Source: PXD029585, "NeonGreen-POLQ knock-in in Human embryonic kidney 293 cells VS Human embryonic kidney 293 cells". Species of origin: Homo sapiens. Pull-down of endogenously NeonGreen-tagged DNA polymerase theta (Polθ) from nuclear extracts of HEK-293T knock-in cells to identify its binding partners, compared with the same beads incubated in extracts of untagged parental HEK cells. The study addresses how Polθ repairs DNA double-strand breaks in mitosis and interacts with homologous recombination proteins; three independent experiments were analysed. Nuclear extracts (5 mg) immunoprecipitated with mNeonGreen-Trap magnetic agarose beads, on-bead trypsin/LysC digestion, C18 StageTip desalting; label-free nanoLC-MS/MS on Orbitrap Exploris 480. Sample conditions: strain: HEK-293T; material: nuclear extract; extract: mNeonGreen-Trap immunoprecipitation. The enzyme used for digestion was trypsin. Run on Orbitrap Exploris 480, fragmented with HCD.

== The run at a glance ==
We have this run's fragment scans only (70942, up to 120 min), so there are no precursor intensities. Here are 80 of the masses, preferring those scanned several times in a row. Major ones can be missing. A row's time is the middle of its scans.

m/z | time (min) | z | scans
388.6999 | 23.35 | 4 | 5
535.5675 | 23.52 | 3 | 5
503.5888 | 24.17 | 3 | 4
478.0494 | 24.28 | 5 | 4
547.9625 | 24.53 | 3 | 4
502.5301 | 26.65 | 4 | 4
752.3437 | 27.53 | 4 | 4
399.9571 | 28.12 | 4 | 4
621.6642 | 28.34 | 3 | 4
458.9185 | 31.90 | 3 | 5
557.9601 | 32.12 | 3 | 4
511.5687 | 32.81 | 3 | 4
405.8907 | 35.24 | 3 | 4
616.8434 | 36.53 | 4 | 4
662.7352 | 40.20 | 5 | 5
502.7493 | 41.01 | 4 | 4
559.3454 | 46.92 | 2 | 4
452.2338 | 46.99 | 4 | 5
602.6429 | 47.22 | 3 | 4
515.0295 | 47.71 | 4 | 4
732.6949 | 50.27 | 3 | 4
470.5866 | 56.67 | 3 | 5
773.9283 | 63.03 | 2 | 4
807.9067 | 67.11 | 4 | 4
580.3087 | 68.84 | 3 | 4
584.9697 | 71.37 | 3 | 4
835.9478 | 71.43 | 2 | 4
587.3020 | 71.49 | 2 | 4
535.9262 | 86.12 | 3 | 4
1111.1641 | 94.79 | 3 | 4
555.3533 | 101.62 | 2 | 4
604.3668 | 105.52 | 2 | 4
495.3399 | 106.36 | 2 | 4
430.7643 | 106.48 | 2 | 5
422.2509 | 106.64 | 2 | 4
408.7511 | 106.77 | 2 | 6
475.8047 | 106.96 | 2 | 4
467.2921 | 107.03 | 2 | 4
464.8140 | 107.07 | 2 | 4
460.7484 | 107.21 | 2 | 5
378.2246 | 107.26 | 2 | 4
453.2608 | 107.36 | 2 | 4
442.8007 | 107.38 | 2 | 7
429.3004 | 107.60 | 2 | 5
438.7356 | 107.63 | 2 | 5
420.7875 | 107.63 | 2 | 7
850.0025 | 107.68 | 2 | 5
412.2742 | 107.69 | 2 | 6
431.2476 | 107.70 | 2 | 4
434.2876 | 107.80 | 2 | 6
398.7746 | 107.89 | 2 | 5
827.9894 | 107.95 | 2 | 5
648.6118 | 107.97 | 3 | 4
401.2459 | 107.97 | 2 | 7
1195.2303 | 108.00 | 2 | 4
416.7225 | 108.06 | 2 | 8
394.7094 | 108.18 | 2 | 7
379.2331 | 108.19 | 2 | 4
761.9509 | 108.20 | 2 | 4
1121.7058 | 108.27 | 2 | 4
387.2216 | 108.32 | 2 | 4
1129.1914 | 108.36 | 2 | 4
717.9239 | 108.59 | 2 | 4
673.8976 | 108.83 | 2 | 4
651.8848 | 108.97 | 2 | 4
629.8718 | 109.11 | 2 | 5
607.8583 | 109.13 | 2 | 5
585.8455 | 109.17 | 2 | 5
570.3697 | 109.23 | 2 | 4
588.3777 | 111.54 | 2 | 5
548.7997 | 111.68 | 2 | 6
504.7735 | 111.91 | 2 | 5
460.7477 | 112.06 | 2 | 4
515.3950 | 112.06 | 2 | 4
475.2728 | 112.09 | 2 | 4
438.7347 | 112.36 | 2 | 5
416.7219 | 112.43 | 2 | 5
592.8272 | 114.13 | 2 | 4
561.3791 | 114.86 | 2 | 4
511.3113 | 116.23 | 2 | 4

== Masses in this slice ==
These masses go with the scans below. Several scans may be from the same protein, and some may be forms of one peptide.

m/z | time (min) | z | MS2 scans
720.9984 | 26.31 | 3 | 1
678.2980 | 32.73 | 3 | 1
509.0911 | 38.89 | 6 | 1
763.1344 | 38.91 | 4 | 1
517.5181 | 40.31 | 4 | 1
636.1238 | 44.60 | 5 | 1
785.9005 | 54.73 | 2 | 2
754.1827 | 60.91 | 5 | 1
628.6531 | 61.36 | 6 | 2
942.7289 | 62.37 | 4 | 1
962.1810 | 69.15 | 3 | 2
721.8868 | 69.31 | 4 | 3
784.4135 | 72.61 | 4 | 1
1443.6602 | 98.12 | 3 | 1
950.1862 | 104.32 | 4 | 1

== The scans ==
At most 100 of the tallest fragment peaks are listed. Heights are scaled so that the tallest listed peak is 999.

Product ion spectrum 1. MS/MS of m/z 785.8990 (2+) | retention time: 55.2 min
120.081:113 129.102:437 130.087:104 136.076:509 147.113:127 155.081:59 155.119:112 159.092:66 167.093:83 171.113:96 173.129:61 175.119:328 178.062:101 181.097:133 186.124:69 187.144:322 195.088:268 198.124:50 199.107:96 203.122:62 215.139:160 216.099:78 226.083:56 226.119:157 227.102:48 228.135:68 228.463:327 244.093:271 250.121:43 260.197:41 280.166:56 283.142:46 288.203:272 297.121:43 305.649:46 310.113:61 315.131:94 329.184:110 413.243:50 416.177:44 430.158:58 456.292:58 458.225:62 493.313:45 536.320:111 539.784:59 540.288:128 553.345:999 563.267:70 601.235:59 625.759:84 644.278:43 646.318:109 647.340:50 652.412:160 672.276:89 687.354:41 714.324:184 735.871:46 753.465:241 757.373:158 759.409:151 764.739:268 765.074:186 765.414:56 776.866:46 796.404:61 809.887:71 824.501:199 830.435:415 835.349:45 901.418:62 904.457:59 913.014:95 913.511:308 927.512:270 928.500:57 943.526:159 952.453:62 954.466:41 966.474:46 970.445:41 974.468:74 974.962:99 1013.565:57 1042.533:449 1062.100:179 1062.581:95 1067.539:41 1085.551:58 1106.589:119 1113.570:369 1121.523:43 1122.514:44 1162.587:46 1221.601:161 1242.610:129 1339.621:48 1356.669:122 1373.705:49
Explained peaks: y(1) +R 175.119 | y(2) +I 288.203 | y(4) +PA 456.292 | y(5) +P 553.345 | y(6) +V 652.412 | y(7) +T 753.465 | y(8) +A 824.501 | y(9) +C 927.512 | y(10) +D 1042.533 | y(11) +A 1113.570 | y(12) +E 1242.610 | y(13) +N 1356.669 | b(2) +TL 215.139 | b(3) +N 329.184 | b(4) +E 458.225 | b(6) +AD 644.278 | y(5)-NH3 536.320 | y(13)-NH3 1339.621 | a(2) 187.144 | int NEA-H2O 297.121 | int NEA 315.131 | int NEAD 430.158
Potential peptides:
  TLNEADCATVPPAIR	confident, 99%
Source protein: Succinate dehydrogenase [ubiquinone] flavoprotein subunit, mitochondrial (SDHA, P31040)

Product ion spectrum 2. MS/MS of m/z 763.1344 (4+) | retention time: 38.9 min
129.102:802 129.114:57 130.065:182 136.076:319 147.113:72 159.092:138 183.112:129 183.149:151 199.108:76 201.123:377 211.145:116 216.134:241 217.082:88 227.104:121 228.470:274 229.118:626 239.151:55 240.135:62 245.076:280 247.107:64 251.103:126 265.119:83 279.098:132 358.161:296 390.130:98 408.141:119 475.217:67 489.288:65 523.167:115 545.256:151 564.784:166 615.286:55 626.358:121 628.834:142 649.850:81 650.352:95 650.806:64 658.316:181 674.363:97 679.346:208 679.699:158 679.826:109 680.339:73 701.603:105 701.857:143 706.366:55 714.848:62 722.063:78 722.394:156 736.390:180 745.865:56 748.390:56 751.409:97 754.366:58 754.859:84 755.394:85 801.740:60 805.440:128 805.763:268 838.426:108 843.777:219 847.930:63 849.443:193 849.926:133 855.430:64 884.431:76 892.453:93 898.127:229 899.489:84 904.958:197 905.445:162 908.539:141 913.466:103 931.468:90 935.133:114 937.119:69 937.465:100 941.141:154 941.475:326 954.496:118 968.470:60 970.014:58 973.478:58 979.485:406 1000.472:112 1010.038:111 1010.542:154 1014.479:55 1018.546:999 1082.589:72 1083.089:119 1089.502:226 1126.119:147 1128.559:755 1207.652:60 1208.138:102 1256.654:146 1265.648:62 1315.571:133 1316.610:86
Explained peaks: y(1) +K 147.113 | y(3) +WR 489.288 | y(4) +H 626.358 | y(5) +E 755.394 | y(6) +E 884.431 | y(8) +PF 1128.559 | y(8)++ 564.784 | y(9) +K 1256.654 | y(9)++ 628.834 | y(13)++ 849.443 | y(14)++ +Q 913.466 | y(15)++ +I 970.014 | y(16)++ +P 1018.546 | y(17)++ +K 1082.589 | y(17)+++ 722.063 | y(18)++ +S 1126.119 | y(19)++ +Y 1207.652 | y(19)+++ 805.440 | y(20)+++ +D 843.777 | y(21)+++ +Y 898.127 | y(22)+++ +E 941.141 | y(23)+++ +D 979.485 | b(2) +ID 229.118 | b(3) +E 358.161 | b(23)+++ 968.470 | y(1)-H2O 129.102 | y(7)-NH3 1014.479 | y(11)-NH3++ 748.390 | y(14)-NH3++ 904.958 | y(16)-NH3++ 1010.038 | a(2) 201.123 | int PI-CO 183.149 | int PI 211.145 | int SK 216.134 | int DE-CO 217.082 | int DE 245.076 | int YS 251.103 | int YD 279.098 | int DEY-H2O 390.130 | int DEY 408.141 | int DEYD 523.167 | immonium R 129.114 | immonium Y 136.076 | immonium W 159.092 | y(17)+++ isotope 722.394 | y(22)+++ isotope 941.475 | y(16)-NH3++ isotope 1010.542 | y(17)++ isotope 1083.089
Potential peptides:
  IDEYDYSKPIQGQQKKPFEEHWRK	confident, 99%
Source protein: Succinate dehydrogenase [ubiquinone] flavoprotein subunit, mitochondrial (SDHA, P31040)

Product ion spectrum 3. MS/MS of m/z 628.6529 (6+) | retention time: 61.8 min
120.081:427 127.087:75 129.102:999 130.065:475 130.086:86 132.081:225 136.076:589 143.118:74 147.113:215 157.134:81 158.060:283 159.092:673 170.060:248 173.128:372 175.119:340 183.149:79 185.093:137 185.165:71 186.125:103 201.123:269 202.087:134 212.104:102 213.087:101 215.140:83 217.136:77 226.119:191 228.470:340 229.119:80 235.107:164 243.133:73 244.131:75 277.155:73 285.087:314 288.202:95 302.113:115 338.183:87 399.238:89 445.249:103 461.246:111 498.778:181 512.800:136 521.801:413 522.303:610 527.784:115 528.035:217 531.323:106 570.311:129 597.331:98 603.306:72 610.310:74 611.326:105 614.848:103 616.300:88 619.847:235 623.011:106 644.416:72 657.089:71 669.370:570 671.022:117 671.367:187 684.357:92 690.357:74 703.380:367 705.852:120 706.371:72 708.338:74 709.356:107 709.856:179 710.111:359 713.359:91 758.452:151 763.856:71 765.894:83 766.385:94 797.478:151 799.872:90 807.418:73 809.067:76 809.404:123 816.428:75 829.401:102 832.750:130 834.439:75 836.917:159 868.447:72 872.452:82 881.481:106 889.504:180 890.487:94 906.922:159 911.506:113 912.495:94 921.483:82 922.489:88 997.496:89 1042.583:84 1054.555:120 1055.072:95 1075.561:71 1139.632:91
Explained peaks: y(1) +R 175.119 | y(2) +L 288.202 | y(4) +DK 531.323 | y(5) +L 644.416 | y(6) +N 758.452 | y(7) +M 889.504 | y(7)++ 445.249 | y(15)++ 836.917 | y(18)+++ +PIK 671.022 | y(19)++ +P 1054.555 | y(19)+++ 703.380 | y(7)-NH3 872.452
Potential peptides:
  ACALSIEESCRPGDKVPPIKPNAGEESVMNLDKLR	probable, 90%
Source protein: Succinate dehydrogenase [ubiquinone] flavoprotein subunit, mitochondrial (SDHA, P31040)

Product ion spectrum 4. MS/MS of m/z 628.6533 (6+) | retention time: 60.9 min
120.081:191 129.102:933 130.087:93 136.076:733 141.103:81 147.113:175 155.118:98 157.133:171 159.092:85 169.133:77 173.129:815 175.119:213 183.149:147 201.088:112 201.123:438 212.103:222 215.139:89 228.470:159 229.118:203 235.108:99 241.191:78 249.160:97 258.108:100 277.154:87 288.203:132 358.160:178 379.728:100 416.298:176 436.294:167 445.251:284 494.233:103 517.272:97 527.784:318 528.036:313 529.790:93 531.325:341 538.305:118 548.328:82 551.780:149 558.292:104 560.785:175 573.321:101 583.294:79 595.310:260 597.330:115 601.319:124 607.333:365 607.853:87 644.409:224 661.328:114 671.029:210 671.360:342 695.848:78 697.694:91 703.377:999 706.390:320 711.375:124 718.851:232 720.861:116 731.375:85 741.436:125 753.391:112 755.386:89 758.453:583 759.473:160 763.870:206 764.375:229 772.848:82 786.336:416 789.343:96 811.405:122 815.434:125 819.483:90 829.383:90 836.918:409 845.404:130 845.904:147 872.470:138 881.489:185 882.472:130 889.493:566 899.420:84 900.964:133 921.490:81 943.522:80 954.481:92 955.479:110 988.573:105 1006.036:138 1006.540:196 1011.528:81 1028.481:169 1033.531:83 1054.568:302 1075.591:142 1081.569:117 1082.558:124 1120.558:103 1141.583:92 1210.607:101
The same precursor as scan 3. Recurring here: scan 3's y(5), y(6), y(7), y(7)++, y(15)++, y(18)+++, y(19)++ and y(19)+++.
Explained peaks: y(1) +R 175.119 | y(2) +L 288.203 | y(3) +K 416.298 | y(4) +D 531.325 | y(5) +L 644.409 | y(6) +N 758.453 | y(6)++ 379.728 | y(7) +M 889.493 | y(7)++ 445.251 | y(8) +V 988.573 | y(9) +S 1075.591 | y(9)++ 538.305 | y(12)++ +GEE 695.848 | y(13)++ +A 731.375 | y(15)++ +PN 836.918 | y(16)++ +K 900.964 | y(18)++ +PI 1006.036 | y(18)+++ 671.029 | y(19)++ +P 1054.568 | y(19)+++ 703.377 | y(6)-NH3 741.436 | y(7)-NH3 872.470 | y(9)-NH3++ 529.790 | int AGE 258.108 | int PPIK 436.294 | y(18)+++ isotope 671.360 | y(18)++ isotope 1006.540
Potential peptides:
  ACALSIEESCRPGDKVPPIKPNAGEESVMNLDKLR	probable, 90%
Source protein: Succinate dehydrogenase [ubiquinone] flavoprotein subunit, mitochondrial (SDHA, P31040)
Probably co-isolated: VQHELVIYSTQEAEGLYWSKK, charge 4, m/z 627.82; its peaks: y(1) 147.113 | b(4) 494.233 | b(6) 706.390 | y(7) 881.489 | y(9) 1081.569 | y(10) 1210.607

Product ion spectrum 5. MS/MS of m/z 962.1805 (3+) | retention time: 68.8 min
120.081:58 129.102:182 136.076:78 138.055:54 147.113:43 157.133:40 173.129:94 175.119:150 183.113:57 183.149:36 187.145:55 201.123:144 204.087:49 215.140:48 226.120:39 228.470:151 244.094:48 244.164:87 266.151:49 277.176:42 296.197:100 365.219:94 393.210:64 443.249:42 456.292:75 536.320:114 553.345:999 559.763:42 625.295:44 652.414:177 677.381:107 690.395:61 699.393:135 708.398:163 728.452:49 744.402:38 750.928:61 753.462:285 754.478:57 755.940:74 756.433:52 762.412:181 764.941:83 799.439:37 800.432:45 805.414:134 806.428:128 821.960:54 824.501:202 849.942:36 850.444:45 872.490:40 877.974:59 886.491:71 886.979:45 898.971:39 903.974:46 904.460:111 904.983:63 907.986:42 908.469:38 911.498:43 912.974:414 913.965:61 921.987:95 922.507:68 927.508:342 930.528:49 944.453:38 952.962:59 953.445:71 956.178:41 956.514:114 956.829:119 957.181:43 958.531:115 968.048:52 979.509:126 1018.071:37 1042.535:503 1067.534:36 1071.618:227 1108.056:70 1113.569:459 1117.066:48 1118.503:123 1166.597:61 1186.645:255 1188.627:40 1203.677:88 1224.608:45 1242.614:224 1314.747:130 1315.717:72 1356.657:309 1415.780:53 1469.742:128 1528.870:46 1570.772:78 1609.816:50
Against scan 1, the neutral mass is about 1313.74 Da heavier. Shared peaks include scan 1's y(6), y(7), y(8), y(9), y(10), y(11), y(12) and y(13). Moved by the same mass: that scan's b(2) to 1528.870 (b(13) here).
Explained peaks: y(1) +R 175.119 | y(4) +PAI 456.292 | y(5) +P 553.345 | y(5)++ 277.176 | y(6) +V 652.414 | y(7) +T 753.462 | y(8) +A 824.501 | y(9) +C 927.508 | y(10) +D 1042.535 | y(11) +A 1113.569 | y(12) +E 1242.614 | y(13) +N 1356.657 | y(14) +L 1469.742 | y(16)++ +KT 849.942 | b(2) +VT 201.123 | b(4) +LE 443.249 | b(6) +YR 762.412 | b(8) +PV 958.531 | b(9) +I 1071.618 | b(10) +D 1186.645 | b(11) +K 1314.747 | b(12) +T 1415.780 | b(12)++ 708.398 | b(13) +L 1528.870 | b(13)++ 764.941 | b(14)++ +N 821.960 | b(15)++ +E 886.491 | b(17)++ +AD 979.509 | b(20)++ +CAT 1117.066 | b(21)++ +V 1166.597 | y(12)-H2O 1224.608 | b(2)-H2O 183.113 | b(3)-H2O 296.197 | b(6)-H2O 744.402 | b(12)-H2O++ 699.393 | b(13)-H2O++ 755.940 | b(13)-NH3++ 756.433 | b(15)-NH3++ 877.974 | b(20)-H2O++ 1108.056 | a(2) 173.129 | precursor-H2O+++ 956.178 | int TL-CO 187.145 | int TL 215.140 | int NE 244.094 | int PPA 266.151 | int VPPA 365.219 | immonium Y 136.076 | y(16)++ isotope 850.444 | precursor-H2O+++ isotope 956.514
Potential peptides:
  VTLEYRPVIDKTLNEADCATVPPAIR	confident, 99%
Source protein: Succinate dehydrogenase [ubiquinone] flavoprotein subunit, mitochondrial (SDHA, P31040)

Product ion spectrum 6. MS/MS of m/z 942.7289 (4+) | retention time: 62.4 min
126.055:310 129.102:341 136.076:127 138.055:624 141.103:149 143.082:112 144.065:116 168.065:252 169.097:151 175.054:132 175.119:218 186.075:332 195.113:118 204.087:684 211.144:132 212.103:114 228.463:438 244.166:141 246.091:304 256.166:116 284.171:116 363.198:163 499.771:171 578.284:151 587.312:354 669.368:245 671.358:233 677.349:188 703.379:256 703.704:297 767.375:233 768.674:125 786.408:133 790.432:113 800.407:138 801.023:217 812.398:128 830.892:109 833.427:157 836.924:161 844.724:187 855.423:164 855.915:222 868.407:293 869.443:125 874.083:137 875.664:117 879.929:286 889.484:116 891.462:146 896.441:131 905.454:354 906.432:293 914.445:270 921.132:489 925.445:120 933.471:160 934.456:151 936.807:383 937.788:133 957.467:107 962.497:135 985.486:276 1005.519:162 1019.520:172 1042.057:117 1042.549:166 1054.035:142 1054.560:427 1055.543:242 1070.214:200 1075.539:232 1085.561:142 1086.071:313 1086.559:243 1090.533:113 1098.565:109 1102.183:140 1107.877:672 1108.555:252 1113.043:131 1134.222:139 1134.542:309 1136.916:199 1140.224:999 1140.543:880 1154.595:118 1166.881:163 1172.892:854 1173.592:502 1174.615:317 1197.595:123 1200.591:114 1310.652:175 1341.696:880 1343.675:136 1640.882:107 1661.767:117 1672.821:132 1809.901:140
Explained peaks: y(1) +R 175.119 | y(7) 889.484 | y(15) 1672.821 | y(15)++ 836.924 | y(19)++ 1054.560 | y(19)+++ 703.379 | y(29)+++ 1070.214 | y(31)+++ +SI 1136.916 | y(32)+++ +L 1174.615 | b(2) +AC 175.054 | b(3) +A 246.091
Potential peptides:
  ACALSIEESCRPGDKVPPIKPNAGEESVMNLDKLR via the M+1 peak	possible, 60%
Source protein: Succinate dehydrogenase [ubiquinone] flavoprotein subunit, mitochondrial (SDHA, P31040), if the peptide is right

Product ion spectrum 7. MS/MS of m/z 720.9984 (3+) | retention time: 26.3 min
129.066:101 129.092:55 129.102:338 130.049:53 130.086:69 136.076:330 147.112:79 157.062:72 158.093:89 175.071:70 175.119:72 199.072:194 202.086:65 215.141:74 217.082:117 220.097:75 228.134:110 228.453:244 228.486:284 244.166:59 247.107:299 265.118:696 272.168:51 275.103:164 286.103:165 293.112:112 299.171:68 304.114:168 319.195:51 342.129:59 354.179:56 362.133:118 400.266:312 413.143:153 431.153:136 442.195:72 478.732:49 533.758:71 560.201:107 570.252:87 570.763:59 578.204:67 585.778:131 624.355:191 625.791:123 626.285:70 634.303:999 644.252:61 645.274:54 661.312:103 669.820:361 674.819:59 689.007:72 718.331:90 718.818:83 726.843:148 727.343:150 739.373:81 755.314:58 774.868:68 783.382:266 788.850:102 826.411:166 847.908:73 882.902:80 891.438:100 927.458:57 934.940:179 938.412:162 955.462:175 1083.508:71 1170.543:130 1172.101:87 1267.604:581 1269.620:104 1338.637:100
Explained peaks: y(1) +K 147.112 | y(3) +PR 400.266 | y(5) +SH 624.355 | y(6) +D 739.373 | y(7) +S 826.411 | y(8) +E 955.462 | y(9) +Q 1083.508 | y(10) +S 1170.543 | y(10)++ 585.778 | y(11) +P 1267.604 | y(11)++ 634.303 | y(12) +A 1338.637 | y(12)++ 669.820 | y(13)++ +N 726.843 | y(14)++ +L 783.382 | y(15)++ +E 847.908 | y(16)++ +S 891.438 | y(17)++ +S 934.940 | b(2) +EY 293.112 | y(1)-H2O 129.102 | y(1)-NH3 130.086 | y(9)-NH3++ 533.758 | y(11)-NH3++ 625.791 | y(12)-NH3++ 661.312 | y(13)-NH3++ 718.331 | y(14)-NH3++ 774.868 | y(16)-NH3++ 882.902 | b(2)-H2O 275.103 | b(3)-H2O 362.133 | b(5)-H2O 578.204 | a(2) 265.118 | int SS-H2O 157.062 | int SS 175.071 | int SE-H2O 199.072 | int SE 217.082 | int LN 228.134 | int SSE-H2O 286.103 | int LNA 299.171 | int SSE 304.114 | int PSQE 442.195 | int PSQESD 644.252 | immonium Y 136.076 | y(13)++ isotope 727.343
Potential peptides:
  EYSSELNAPSQESDSHPRK	confident, 99%
Source protein: RNA-binding protein 25 (RBM25, P49756)

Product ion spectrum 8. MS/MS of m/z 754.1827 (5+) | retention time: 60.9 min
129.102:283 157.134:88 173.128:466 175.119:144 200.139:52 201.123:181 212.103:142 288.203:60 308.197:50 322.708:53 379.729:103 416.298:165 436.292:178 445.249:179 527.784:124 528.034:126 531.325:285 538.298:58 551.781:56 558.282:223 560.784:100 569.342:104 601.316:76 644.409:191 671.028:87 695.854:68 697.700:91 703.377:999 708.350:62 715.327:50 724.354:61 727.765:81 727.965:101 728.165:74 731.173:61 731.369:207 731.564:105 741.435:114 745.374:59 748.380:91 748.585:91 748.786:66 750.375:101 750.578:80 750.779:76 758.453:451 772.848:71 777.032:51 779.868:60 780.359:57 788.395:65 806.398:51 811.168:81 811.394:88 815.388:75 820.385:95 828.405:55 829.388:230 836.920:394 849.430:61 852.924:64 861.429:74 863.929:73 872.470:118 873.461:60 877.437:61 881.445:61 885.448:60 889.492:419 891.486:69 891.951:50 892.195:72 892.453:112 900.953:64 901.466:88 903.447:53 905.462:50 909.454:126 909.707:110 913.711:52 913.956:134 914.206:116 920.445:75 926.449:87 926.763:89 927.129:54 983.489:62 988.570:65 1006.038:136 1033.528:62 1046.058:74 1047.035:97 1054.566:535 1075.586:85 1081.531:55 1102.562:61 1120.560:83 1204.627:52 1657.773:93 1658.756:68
The same neutral mass as scan 4, at another charge and at about the same time. Shared peaks include that scan's y(9)++, y(12)++, y(13)++, y(15)++, y(18)++, y(18)+++, y(19)++ and y(19)+++.
Explained peaks: y(1) +R 175.119 | y(2) +L 288.203 | y(3) +K 416.298 | y(4) +D 531.325 | y(5) +L 644.409 | y(5)++ 322.708 | y(6) +N 758.453 | y(6)++ 379.729 | y(7) +M 889.492 | y(7)++ 445.249 | y(8) +V 988.570 | y(9) +S 1075.586 | y(9)++ 538.298 | y(10) +E 1204.627 | y(12)++ +GE 695.854 | y(13)++ +A 731.369 | y(14)++ +N 788.395 | y(15)++ +P 836.920 | y(15)+++ 558.282 | y(18)++ +PIK 1006.038 | y(18)+++ 671.028 | y(19)++ +P 1054.566 | y(19)+++ 703.377 | y(3)-NH3++ 200.139 | y(7)-NH3 872.470 | y(15)-NH3++ 828.405 | y(16)-NH3++ 892.453 | y(19)-NH3++ 1046.058 | precursor-H2O^5 750.578 | precursor-NH3^5 750.779 | int LS-CO 173.128 | int LS 201.123 | int PN 212.103 | int PPI 308.197 | int PPIK 436.292
Potential peptides:
  ACALSIEESCRPGDKVPPIKPNAGEESVMNLDKLR	confident, 99%
Source protein: Succinate dehydrogenase [ubiquinone] flavoprotein subunit, mitochondrial (SDHA, P31040)

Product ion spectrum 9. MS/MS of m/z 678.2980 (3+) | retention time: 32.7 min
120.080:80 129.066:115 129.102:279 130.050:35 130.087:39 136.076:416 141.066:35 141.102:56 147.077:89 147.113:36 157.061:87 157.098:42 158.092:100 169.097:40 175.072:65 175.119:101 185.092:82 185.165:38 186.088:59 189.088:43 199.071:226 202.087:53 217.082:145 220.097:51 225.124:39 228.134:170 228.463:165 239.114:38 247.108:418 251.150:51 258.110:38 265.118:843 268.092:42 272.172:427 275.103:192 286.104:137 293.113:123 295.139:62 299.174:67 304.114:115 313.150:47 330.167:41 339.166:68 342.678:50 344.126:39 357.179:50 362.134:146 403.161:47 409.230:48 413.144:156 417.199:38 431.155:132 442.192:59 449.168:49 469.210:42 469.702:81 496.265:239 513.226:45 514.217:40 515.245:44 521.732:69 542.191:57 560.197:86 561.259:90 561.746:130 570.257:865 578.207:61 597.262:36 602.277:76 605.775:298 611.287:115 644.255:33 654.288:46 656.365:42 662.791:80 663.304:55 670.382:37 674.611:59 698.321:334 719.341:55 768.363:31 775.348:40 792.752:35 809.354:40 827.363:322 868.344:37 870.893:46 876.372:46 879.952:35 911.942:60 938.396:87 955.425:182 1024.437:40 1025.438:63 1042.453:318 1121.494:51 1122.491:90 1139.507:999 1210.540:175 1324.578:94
Compared with scan 7, this peptide measures about 128.10 Da lighter. Recurring here: that scan's b(2). Moved by the same mass: that scan's y(3) to 272.172 (y(2) here), y(5) to 496.265 (y(4) here), y(6) to 611.287 (y(5) here), y(7) to 698.321 (y(6) here), y(8) to 827.363 (y(7) here).
Explained peaks: y(1) +R 175.119 | y(2) +P 272.172 | y(3) +H 409.230 | y(4) +S 496.265 | y(5) +D 611.287 | y(6) +S 698.321 | y(7) +E 827.363 | y(8) +Q 955.425 | y(9) +S 1042.453 | y(9)++ 521.732 | y(10) +P 1139.507 | y(10)++ 570.257 | y(11) +A 1210.540 | y(11)++ 605.775 | y(12) +N 1324.578 | y(12)++ 662.791 | y(13)++ +L 719.341 | y(16)++ +SSE 870.893 | b(2) +EY 293.113 | y(1)-NH3 158.092 | y(7)-H2O 809.354 | y(8)-NH3 938.396 | y(8)-H2O++ 469.210 | y(8)-NH3++ 469.702 | y(9)-H2O 1024.437 | y(10)-H2O 1121.494 | y(10)-NH3++ 561.746 | y(11)-NH3++ 597.262 | y(12)-NH3++ 654.288 | y(14)-NH3++ 775.348 | b(2)-H2O 275.103 | b(3)-H2O 362.134 | b(4)-H2O 449.168 | b(5)-H2O 578.207 | b(8)-H2O 876.372 | a(2) 265.118 | int AP-CO 141.102 | int SS-CO 147.077 | int SS-H2O 157.061 | int PS-CO 157.098 | int AP 169.097 | int SS 175.072 | int PS 185.092 | int NA 186.088 | int SE-CO 189.088 | int SE-H2O 199.071 | int SE 217.082 | int LN 228.134 | int QE 258.110 | int SSE-H2O 286.104 | int PSQ-H2O 295.139 | int LNA 299.174 | int SSE 304.114 | int PSQ 313.150 | int SEL 330.167 | int ELN-H2O 339.166 | int ELN 357.179 | int SSEL 417.199 | int PSQE 442.192 | int PSQESD 644.255 | immonium Y 136.076
Potential peptides:
  EYSSELNAPSQESDSHPR	confident, 99%
Source protein: RNA-binding protein 25 (RBM25, P49756)

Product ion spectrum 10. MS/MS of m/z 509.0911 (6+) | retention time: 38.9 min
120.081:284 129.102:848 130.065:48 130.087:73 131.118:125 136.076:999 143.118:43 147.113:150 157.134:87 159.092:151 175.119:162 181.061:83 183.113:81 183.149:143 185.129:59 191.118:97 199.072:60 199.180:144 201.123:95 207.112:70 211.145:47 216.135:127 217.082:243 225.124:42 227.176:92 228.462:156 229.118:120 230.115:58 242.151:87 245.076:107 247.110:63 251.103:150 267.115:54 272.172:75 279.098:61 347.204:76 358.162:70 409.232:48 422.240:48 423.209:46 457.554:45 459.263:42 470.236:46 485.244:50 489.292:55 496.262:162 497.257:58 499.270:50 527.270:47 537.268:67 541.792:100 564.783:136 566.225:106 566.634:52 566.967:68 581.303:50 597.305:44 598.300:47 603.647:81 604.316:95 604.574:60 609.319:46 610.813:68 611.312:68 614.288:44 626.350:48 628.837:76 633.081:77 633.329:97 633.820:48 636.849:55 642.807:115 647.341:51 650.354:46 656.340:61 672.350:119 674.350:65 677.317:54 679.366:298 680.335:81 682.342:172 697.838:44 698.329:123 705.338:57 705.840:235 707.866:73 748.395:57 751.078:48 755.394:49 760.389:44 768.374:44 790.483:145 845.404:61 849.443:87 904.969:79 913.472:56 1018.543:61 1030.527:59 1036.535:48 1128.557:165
The same neutral mass as scan 2, at another charge and at about the same time. Shared peaks include scan 2's y(4), y(5), y(8), y(8)++, y(9)++, y(13)++, y(14)++ and y(16)++.
Explained peaks: y(1) +K 147.113 | y(3) +WR 489.292 | y(4) +H 626.350 | y(5) +E 755.394 | y(8) +PFE 1128.557 | y(8)++ 564.783 | y(9)++ +K 628.837 | y(13)++ 849.443 | y(13)+++ 566.634 | y(14)++ +Q 913.472 | y(14)+++ 609.319 | y(16)++ +PI 1018.543 | y(16)+++ 679.366 | y(18)+++ +SK 751.078 | b(2) +ID 229.118 | b(3) +E 358.162 | b(12)++ 705.338 | y(1)-H2O 129.102 | y(1)-NH3 130.087 | y(11)-NH3++ 748.395 | y(14)-NH3++ 904.969 | a(2) 201.123 | immonium F 120.081 | immonium Y 136.076 | immonium W 159.092 | y(13)+++ isotope 566.967
Potential peptides:
  IDEYDYSKPIQGQQKKPFEEHWRK	confident, 99%
Source protein: Succinate dehydrogenase [ubiquinone] flavoprotein subunit, mitochondrial (SDHA, P31040)

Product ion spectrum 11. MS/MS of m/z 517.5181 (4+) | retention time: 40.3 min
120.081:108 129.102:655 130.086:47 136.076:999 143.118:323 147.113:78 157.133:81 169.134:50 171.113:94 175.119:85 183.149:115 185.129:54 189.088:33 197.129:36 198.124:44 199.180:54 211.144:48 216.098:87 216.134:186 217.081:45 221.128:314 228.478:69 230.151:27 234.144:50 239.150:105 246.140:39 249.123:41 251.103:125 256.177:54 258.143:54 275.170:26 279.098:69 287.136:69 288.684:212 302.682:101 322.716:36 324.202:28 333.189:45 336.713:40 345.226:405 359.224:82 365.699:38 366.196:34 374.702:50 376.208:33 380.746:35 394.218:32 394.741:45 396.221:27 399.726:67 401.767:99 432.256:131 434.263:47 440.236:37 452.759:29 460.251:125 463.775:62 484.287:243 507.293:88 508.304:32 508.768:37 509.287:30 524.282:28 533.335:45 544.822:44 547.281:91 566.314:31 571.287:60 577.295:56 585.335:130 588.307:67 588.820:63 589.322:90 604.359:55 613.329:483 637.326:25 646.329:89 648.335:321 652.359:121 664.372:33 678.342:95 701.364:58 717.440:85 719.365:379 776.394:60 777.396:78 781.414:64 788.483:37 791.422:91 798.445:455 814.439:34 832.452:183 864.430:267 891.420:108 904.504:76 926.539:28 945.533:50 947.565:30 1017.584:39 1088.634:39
Explained peaks: y(1) +K 147.113 | y(2) +Q 275.170 | y(4) +GQ 460.251 | y(5) +Q 588.307 | y(7) +PI 798.445 | y(7)++ 399.726 | y(8) +K 926.539 | y(8)++ 463.775 | y(9)++ +S 507.293 | y(10)++ +Y 588.820 | y(11)++ +D 646.329 | b(2) +VR 256.177 | b(4) +ID 484.287 | b(5) +E 613.329 | b(6) +Y 776.394 | b(7) +D 891.420 | y(1)-H2O 129.102 | y(1)-NH3 130.086 | y(2)-NH3 258.143 | y(5)-NH3 571.287 | y(7)-NH3 781.414 | y(11)-H2O++ 637.326 | b(2)-NH3 239.150 | b(2)-NH3++ 120.081 | a(5) 585.335 | int PIQG 396.221 | int PIQGQ 524.282 | immonium Y 136.076 | y(10)++ isotope 589.322
Potential peptides:
  VRIDEYDYSKPIQGQQK	confident, 99%
Source protein: Succinate dehydrogenase [ubiquinone] flavoprotein subunit, mitochondrial (SDHA, P31040)
Probably co-isolated: HGKAPILIATDVASR, charge 3, m/z 516.97; its peaks: y(1) 175.119 | y(3) 333.189 | b(4) 394.218 | y(4) 432.256 | y(5) 547.281 | b(6) 604.359 | y(6) 648.335 | b(7) 717.440 | y(7) 719.365 | y(8) 832.452 | y(9) 945.533

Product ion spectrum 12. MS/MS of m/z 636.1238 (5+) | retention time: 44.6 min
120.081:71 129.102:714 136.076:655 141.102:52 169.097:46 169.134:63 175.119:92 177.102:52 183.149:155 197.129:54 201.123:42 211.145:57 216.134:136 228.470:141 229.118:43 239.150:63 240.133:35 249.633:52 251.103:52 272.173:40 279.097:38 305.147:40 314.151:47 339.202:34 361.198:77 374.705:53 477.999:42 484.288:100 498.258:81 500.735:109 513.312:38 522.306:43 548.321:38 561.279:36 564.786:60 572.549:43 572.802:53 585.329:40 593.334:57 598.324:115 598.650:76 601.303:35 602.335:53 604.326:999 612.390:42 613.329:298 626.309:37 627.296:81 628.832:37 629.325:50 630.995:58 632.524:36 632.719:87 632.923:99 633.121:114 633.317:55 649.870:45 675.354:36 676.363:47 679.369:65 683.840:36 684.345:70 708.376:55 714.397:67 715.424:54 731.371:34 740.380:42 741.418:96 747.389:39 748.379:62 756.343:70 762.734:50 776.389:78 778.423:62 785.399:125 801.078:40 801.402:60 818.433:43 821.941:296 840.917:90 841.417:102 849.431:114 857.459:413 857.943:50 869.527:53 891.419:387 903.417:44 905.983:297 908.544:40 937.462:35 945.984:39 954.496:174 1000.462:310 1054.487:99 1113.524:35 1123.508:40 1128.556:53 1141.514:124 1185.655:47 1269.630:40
Compared with scan 11, the neutral mass is about 1109.54 Da heavier. Shared peaks include scan 11's b(4), b(5), b(6) and b(7). Shifted by that mass, divided by the ion's charge: that scan's y(7)++ to 954.496 (y(15)++ here).
Explained peaks: y(1) +R 175.119 | y(2) +W 361.198 | y(3) +H 498.258 | y(3)++ 249.633 | y(4) +E 627.296 | y(4)++ 314.151 | y(5) +E 756.343 | y(6) +F 903.417 | y(7) +P 1000.462 | y(7)++ 500.735 | y(8) +K 1128.556 | y(8)++ 564.786 | y(9)++ +K 628.832 | y(12)++ +GQQ 785.399 | y(13)++ +Q 849.431 | y(14)++ +I 905.983 | y(14)+++ 604.326 | y(15)++ +P 954.496 | y(16)+++ +K 679.369 | y(17)+++ +S 708.376 | y(18)+++ +Y 762.734 | y(19)+++ +D 801.078 | b(4) 484.288 | b(5) +E 613.329 | b(6) +Y 776.389 | b(7) +D 891.419 | b(8) +Y 1054.487 | b(9) +S 1141.514 | b(10) +K 1269.630 | b(11)++ +P 683.840 | b(12)++ +I 740.380 | y(4)-H2O++ 305.147 | y(10)-NH3++ 684.345 | y(11)-NH3++ 748.379 | y(13)-NH3++ 840.917 | y(15)-NH3++ 945.984 | b(2)-NH3 239.150 | b(2)-NH3++ 120.081 | b(9)-H2O 1123.508 | b(10)-H2O++ 626.309 | b(12)-H2O++ 731.371 | a(9) 1113.524 | precursor-H2O^5 632.524 | precursor-NH3^5 632.719 | int PI-CO 183.149 | int ID-CO 201.123 | int PI 211.145 | int SK 216.134 | int ID 229.118 | int YS 251.103 | int YD 279.097 | int PIQ 339.202 | int QQKK 513.312 | immonium Y 136.076 | precursor-NH3^5 isotope 632.923 | precursor-NH3^5 2nd isotope 633.121 | precursor-NH3^5 3rd isotope 633.317 | y(13)-NH3++ isotope 841.417
Potential peptides:
  VRIDEYDYSKPIQGQQKKPFEEHWR	confident, 99%
Source protein: Succinate dehydrogenase [ubiquinone] flavoprotein subunit, mitochondrial (SDHA, P31040)

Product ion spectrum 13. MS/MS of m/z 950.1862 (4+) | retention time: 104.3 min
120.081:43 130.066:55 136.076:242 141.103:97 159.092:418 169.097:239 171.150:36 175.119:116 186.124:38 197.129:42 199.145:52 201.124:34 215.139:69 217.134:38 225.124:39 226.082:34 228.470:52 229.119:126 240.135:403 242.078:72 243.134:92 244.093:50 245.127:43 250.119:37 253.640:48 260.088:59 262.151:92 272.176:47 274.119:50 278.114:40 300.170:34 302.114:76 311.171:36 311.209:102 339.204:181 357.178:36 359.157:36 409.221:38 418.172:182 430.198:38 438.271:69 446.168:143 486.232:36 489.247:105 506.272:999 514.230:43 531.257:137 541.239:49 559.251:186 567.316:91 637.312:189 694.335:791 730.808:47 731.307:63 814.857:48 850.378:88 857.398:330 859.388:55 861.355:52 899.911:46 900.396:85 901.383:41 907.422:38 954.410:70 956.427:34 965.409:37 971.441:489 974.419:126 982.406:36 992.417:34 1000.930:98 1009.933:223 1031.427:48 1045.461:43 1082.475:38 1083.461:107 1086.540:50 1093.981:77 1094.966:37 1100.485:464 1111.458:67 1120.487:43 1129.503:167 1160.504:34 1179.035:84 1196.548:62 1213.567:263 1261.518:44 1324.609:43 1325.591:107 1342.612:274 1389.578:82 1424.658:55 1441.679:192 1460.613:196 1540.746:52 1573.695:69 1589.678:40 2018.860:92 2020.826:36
Explained peaks: y(1) +R 175.119 | y(2) +S 262.151 | y(3) +F 409.221 | y(4) +P 506.272 | y(4)++ 253.640 | y(5) +M 637.312 | y(6) +G 694.335 | y(7) +Y 857.398 | y(8) +N 971.441 | y(9) +E 1100.485 | y(10) +L 1213.567 | y(11) +E 1342.612 | y(12) +V 1441.679 | y(13) +V 1540.746 | b(3) +GSD 260.088 | b(4) +W 446.168 | b(5) +L 559.251 | b(7) +GD 731.307 | b(14) 1589.678 | b(17)++ +TEQ 974.419 | b(18) +A 2018.860 | b(18)++ 1009.933 | b(20)++ +PA 1093.981 | b(21)++ +A 1129.503 | b(22)++ +V 1179.035 | y(2)-NH3 245.127 | y(4)-NH3 489.247 | y(8)-NH3 954.410 | y(9)-H2O 1082.475 | y(9)-NH3 1083.461 | y(10)-NH3 1196.548 | y(11)-H2O 1324.609 | y(11)-NH3 1325.591 | y(12)-NH3 1424.658 | b(3)-H2O 242.078 | b(5)-H2O 541.239 | b(16)-H2O++ 901.383 | b(17)-H2O++ 965.409 | b(18)-H2O++ 1000.930 | b(21)-H2O++ 1120.487 | a(4) 418.172 | a(5) 531.257 | int AP-CO 141.103 | int AP 169.097 | int VV-CO 171.150 | int VV 199.145 | int VE-CO 201.124 | int EL-CO 215.139 | int EL-H2O 225.124 | int VE 229.119 | int APA 240.135 | int EL 243.134 | int DQ 244.093 | int NY-CO 250.119 | int WL-CO 272.176 | int DW-CO 274.119 | int NY 278.114 | int WL 300.170 | int DW 302.114 | int APAA 311.171 | int PAAV 339.204 | int LEN 357.178 | int TEQ 359.157 | int PAAVV 438.271 | int PAAVVE 567.316 | immonium F 120.081 | immonium Y 136.076 | immonium W 159.092
Potential peptides:
  GSDWLGDQDAIHYMTEQAPAAVVELENYGMPFSR	confident, 99%
Source protein: Succinate dehydrogenase [ubiquinone] flavoprotein subunit, mitochondrial (SDHA, P31040)

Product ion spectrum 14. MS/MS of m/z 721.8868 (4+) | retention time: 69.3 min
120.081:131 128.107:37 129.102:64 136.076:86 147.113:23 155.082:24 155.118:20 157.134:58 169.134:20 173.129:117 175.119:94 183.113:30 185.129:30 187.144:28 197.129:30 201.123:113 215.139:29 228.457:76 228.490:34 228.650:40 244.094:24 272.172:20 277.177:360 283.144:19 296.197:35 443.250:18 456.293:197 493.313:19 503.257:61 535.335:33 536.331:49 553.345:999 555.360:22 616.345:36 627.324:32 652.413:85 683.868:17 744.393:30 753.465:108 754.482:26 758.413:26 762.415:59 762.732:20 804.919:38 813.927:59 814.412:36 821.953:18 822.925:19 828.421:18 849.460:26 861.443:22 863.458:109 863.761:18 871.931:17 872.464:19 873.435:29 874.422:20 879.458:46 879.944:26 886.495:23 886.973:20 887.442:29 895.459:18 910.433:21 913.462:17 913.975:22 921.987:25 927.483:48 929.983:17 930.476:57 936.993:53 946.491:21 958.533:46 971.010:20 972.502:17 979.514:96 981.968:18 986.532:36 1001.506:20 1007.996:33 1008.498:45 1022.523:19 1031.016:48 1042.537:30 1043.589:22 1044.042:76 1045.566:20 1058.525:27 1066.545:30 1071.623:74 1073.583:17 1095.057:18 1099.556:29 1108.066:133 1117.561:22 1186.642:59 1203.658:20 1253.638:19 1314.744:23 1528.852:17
The same neutral mass as scan 5, in a different charge state. Shared peaks include that scan's b(17)++, y(1), y(4), y(5), y(5)++, y(6), y(7) and y(10).
Explained peaks: y(1) +R 175.119 | y(4) +PAI 456.293 | y(4)++ 228.650 | y(5) +P 553.345 | y(5)++ 277.177 | y(6) +V 652.413 | y(7) +T 753.465 | y(10) +DCA 1042.537 | b(2) +VT 201.123 | b(4) +LE 443.250 | b(6) +YR 762.415 | b(8) +PV 958.533 | b(9) +I 1071.623 | b(10) +D 1186.642 | b(11) +K 1314.744 | b(13) +TL 1528.852 | b(14)++ +N 821.953 | b(15)++ +E 886.495 | b(17)++ +AD 979.514 | b(18)++ +C 1031.016 | b(19)++ +A 1066.545 | b(2)-H2O 183.113 | b(3)-H2O 296.197 | b(6)-H2O 744.393 | b(17)-NH3++ 971.010 | b(20)-H2O++ 1108.066 | a(2) 173.129 | int AI-CO 157.134 | int PV-CO 169.134 | int AI 185.129 | int TL-CO 187.144 | int PV 197.129 | int TL 215.139 | int NE 244.094 | immonium Y 136.076
Potential peptides:
  VTLEYRPVIDKTLNEADCATVPPAIR	confident, 99%
Source protein: Succinate dehydrogenase [ubiquinone] flavoprotein subunit, mitochondrial (SDHA, P31040)

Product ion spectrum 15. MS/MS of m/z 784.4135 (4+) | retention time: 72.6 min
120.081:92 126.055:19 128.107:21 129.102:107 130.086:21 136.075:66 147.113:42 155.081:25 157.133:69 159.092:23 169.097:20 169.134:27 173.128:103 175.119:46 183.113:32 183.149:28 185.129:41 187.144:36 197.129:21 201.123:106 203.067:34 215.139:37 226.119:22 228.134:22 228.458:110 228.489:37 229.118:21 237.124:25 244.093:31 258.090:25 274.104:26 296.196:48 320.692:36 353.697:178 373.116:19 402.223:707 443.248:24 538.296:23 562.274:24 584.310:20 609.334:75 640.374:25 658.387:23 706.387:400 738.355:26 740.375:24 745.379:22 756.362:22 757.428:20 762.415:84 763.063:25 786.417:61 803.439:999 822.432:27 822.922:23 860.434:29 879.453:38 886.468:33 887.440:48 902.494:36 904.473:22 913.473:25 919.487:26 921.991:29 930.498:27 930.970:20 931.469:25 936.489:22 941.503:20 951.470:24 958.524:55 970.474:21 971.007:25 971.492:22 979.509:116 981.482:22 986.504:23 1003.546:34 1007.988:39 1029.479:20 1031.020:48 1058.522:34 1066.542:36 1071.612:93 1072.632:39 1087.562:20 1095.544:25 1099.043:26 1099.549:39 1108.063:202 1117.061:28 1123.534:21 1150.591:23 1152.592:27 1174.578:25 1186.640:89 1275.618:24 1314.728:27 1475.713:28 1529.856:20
Against scan 5, this peptide measures about 250.11 Da heavier. Shared peaks include that scan's b(4), b(6), b(8), b(9), b(10), b(11), b(17)++ and b(20)++. Shifted by that mass, divided by the ion's charge: scan 5's y(4) to 706.387 (y(6) here), y(5) to 803.439 (y(7) here), y(5)++ to 402.223 (y(7)++ here), y(7) to 1003.546 (y(9) here).
Explained peaks: y(4) 538.296 | y(5) +A 609.334 | y(6) +P 706.387 | y(6)++ 353.697 | y(7) +P 803.439 | y(7)++ 402.223 | y(8) +V 902.494 | y(9) +T 1003.546 | y(16)++ 860.434 | b(2) +VT 201.123 | b(4) +LE 443.248 | b(6) +YR 762.415 | b(8) +PV 958.524 | b(9) +I 1071.612 | b(10) +D 1186.640 | b(11) +K 1314.728 | b(15)++ 886.468 | b(16)++ +A 921.991 | b(17)++ +D 979.509 | b(18)++ +C 1031.020 | b(19)++ +A 1066.542 | b(20)++ +T 1117.061 | y(7)-NH3 786.417 | y(12)-NH3 1275.618 | y(14)-NH3++ 738.355 | b(2)-H2O 183.113 | b(3)-H2O 296.196 | b(6)-NH3 745.379 | b(8)-NH3 941.503 | b(16)-NH3++ 913.473 | b(17)-NH3++ 971.007 | b(20)-H2O++ 1108.063 | a(2) 173.128 | int AI-CO 157.133 | int PA 169.097 | int PV-CO 169.134 | int AI 185.129 | int TL-CO 187.144 | int PV 197.129 | int TL 215.139 | int LN 228.134 | int ID 229.118 | int NE 244.093 | immonium Y 136.075
Potential peptides:
  VTLEYRPVIDKTLNEADCATVPPAIRSY	confident, 99%
Source protein: Succinate dehydrogenase [ubiquinone] flavoprotein subunit, mitochondrial (SDHA, P31040)

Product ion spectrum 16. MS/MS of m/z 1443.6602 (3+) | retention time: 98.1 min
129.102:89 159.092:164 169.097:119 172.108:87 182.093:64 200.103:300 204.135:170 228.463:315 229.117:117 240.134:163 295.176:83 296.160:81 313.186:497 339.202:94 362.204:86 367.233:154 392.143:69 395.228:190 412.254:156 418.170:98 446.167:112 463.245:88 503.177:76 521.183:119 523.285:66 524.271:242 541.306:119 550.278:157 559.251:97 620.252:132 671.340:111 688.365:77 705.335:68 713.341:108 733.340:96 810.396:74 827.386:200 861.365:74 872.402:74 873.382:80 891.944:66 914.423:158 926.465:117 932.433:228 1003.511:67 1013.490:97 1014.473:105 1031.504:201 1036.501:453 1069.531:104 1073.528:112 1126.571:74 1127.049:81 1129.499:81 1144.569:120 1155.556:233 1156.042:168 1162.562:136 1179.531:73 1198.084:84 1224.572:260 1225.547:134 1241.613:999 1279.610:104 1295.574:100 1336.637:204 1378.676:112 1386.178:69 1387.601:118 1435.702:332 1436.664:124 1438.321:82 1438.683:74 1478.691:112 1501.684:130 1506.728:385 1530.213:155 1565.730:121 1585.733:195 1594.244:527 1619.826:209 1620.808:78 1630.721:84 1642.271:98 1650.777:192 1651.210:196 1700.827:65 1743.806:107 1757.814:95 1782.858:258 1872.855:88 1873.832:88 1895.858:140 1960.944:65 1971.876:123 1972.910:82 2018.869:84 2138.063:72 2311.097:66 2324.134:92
Explained peaks: y(2) +GK 204.135 | y(9) 1036.501 | y(11) +GM 1224.572 | y(13) +NY 1501.684 | y(14) +E 1630.721 | y(15) +L 1743.806 | y(15)++ 872.402 | y(16) +E 1872.855 | y(21)++ 1155.556 | y(28)++ 1585.733 | y(29)++ +I 1642.271 | b(4) 446.167 | b(5) +L 559.251 | b(12) 1295.574 | b(18) 2018.869 | b(21)++ +PAA 1129.499 | y(1)-H2O 129.102 | a(4) 418.170 | immonium W 159.092
Potential peptides:
  GSDWLGDQDAIHYMTEQAPAAVVELENYGMPFSRTEDGK via the M+1 peak	probable, 90%
Source protein: Succinate dehydrogenase [ubiquinone] flavoprotein subunit, mitochondrial (SDHA, P31040)

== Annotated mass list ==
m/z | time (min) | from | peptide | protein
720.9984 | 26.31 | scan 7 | EYSSELNAPSQESDSHPRK | RBM25
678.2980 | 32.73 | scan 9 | EYSSELNAPSQESDSHPR | RBM25
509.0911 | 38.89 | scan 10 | IDEYDYSKPIQGQQKKPFEEHWRK | SDHA
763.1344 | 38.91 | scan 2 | IDEYDYSKPIQGQQKKPFEEHWRK | SDHA
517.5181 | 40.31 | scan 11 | VRIDEYDYSKPIQGQQK | SDHA
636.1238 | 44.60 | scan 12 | VRIDEYDYSKPIQGQQKKPFEEHWR | SDHA
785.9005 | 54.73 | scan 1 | TLNEADCATVPPAIR | SDHA
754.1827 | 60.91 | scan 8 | ACALSIEESCRPGDKVPPIKPNAGEESVMNLDKLR | SDHA
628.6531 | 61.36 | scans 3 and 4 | ACALSIEESCRPGDKVPPIKPNAGEESVMNLDKLR | SDHA
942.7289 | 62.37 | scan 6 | ACALSIEESCRPGDKVPPIKPNAGEESVMNLDKLR via the M+1 peak (uncertain) | SDHA, if the peptide is right
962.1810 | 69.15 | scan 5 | VTLEYRPVIDKTLNEADCATVPPAIR | SDHA
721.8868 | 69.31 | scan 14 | VTLEYRPVIDKTLNEADCATVPPAIR | SDHA
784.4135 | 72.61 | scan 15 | VTLEYRPVIDKTLNEADCATVPPAIRSY | SDHA
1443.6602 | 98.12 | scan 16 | GSDWLGDQDAIHYMTEQAPAAVVELENYGMPFSRTEDGK via the M+1 peak | SDHA
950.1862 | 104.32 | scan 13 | GSDWLGDQDAIHYMTEQAPAAVVELENYGMPFSR | SDHA

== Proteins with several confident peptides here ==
- Scans 1, 2, 3, 4, 5, 8, 10, 11, 12, 13, 14, 15 and 16: 9 peptides of Succinate dehydrogenase [ubiquinone] flavoprotein subunit, mitochondrial (SDHA, P31040). These scans cover residues 129-167, 466-500, 599-624 and 637-664 of its 664 residues. Scan 6 may belong here too.
- Scans 7 and 9: 2 peptides of RNA-binding protein 25 (RBM25, P49756). These scans cover residues 217-235 of its 843 residues.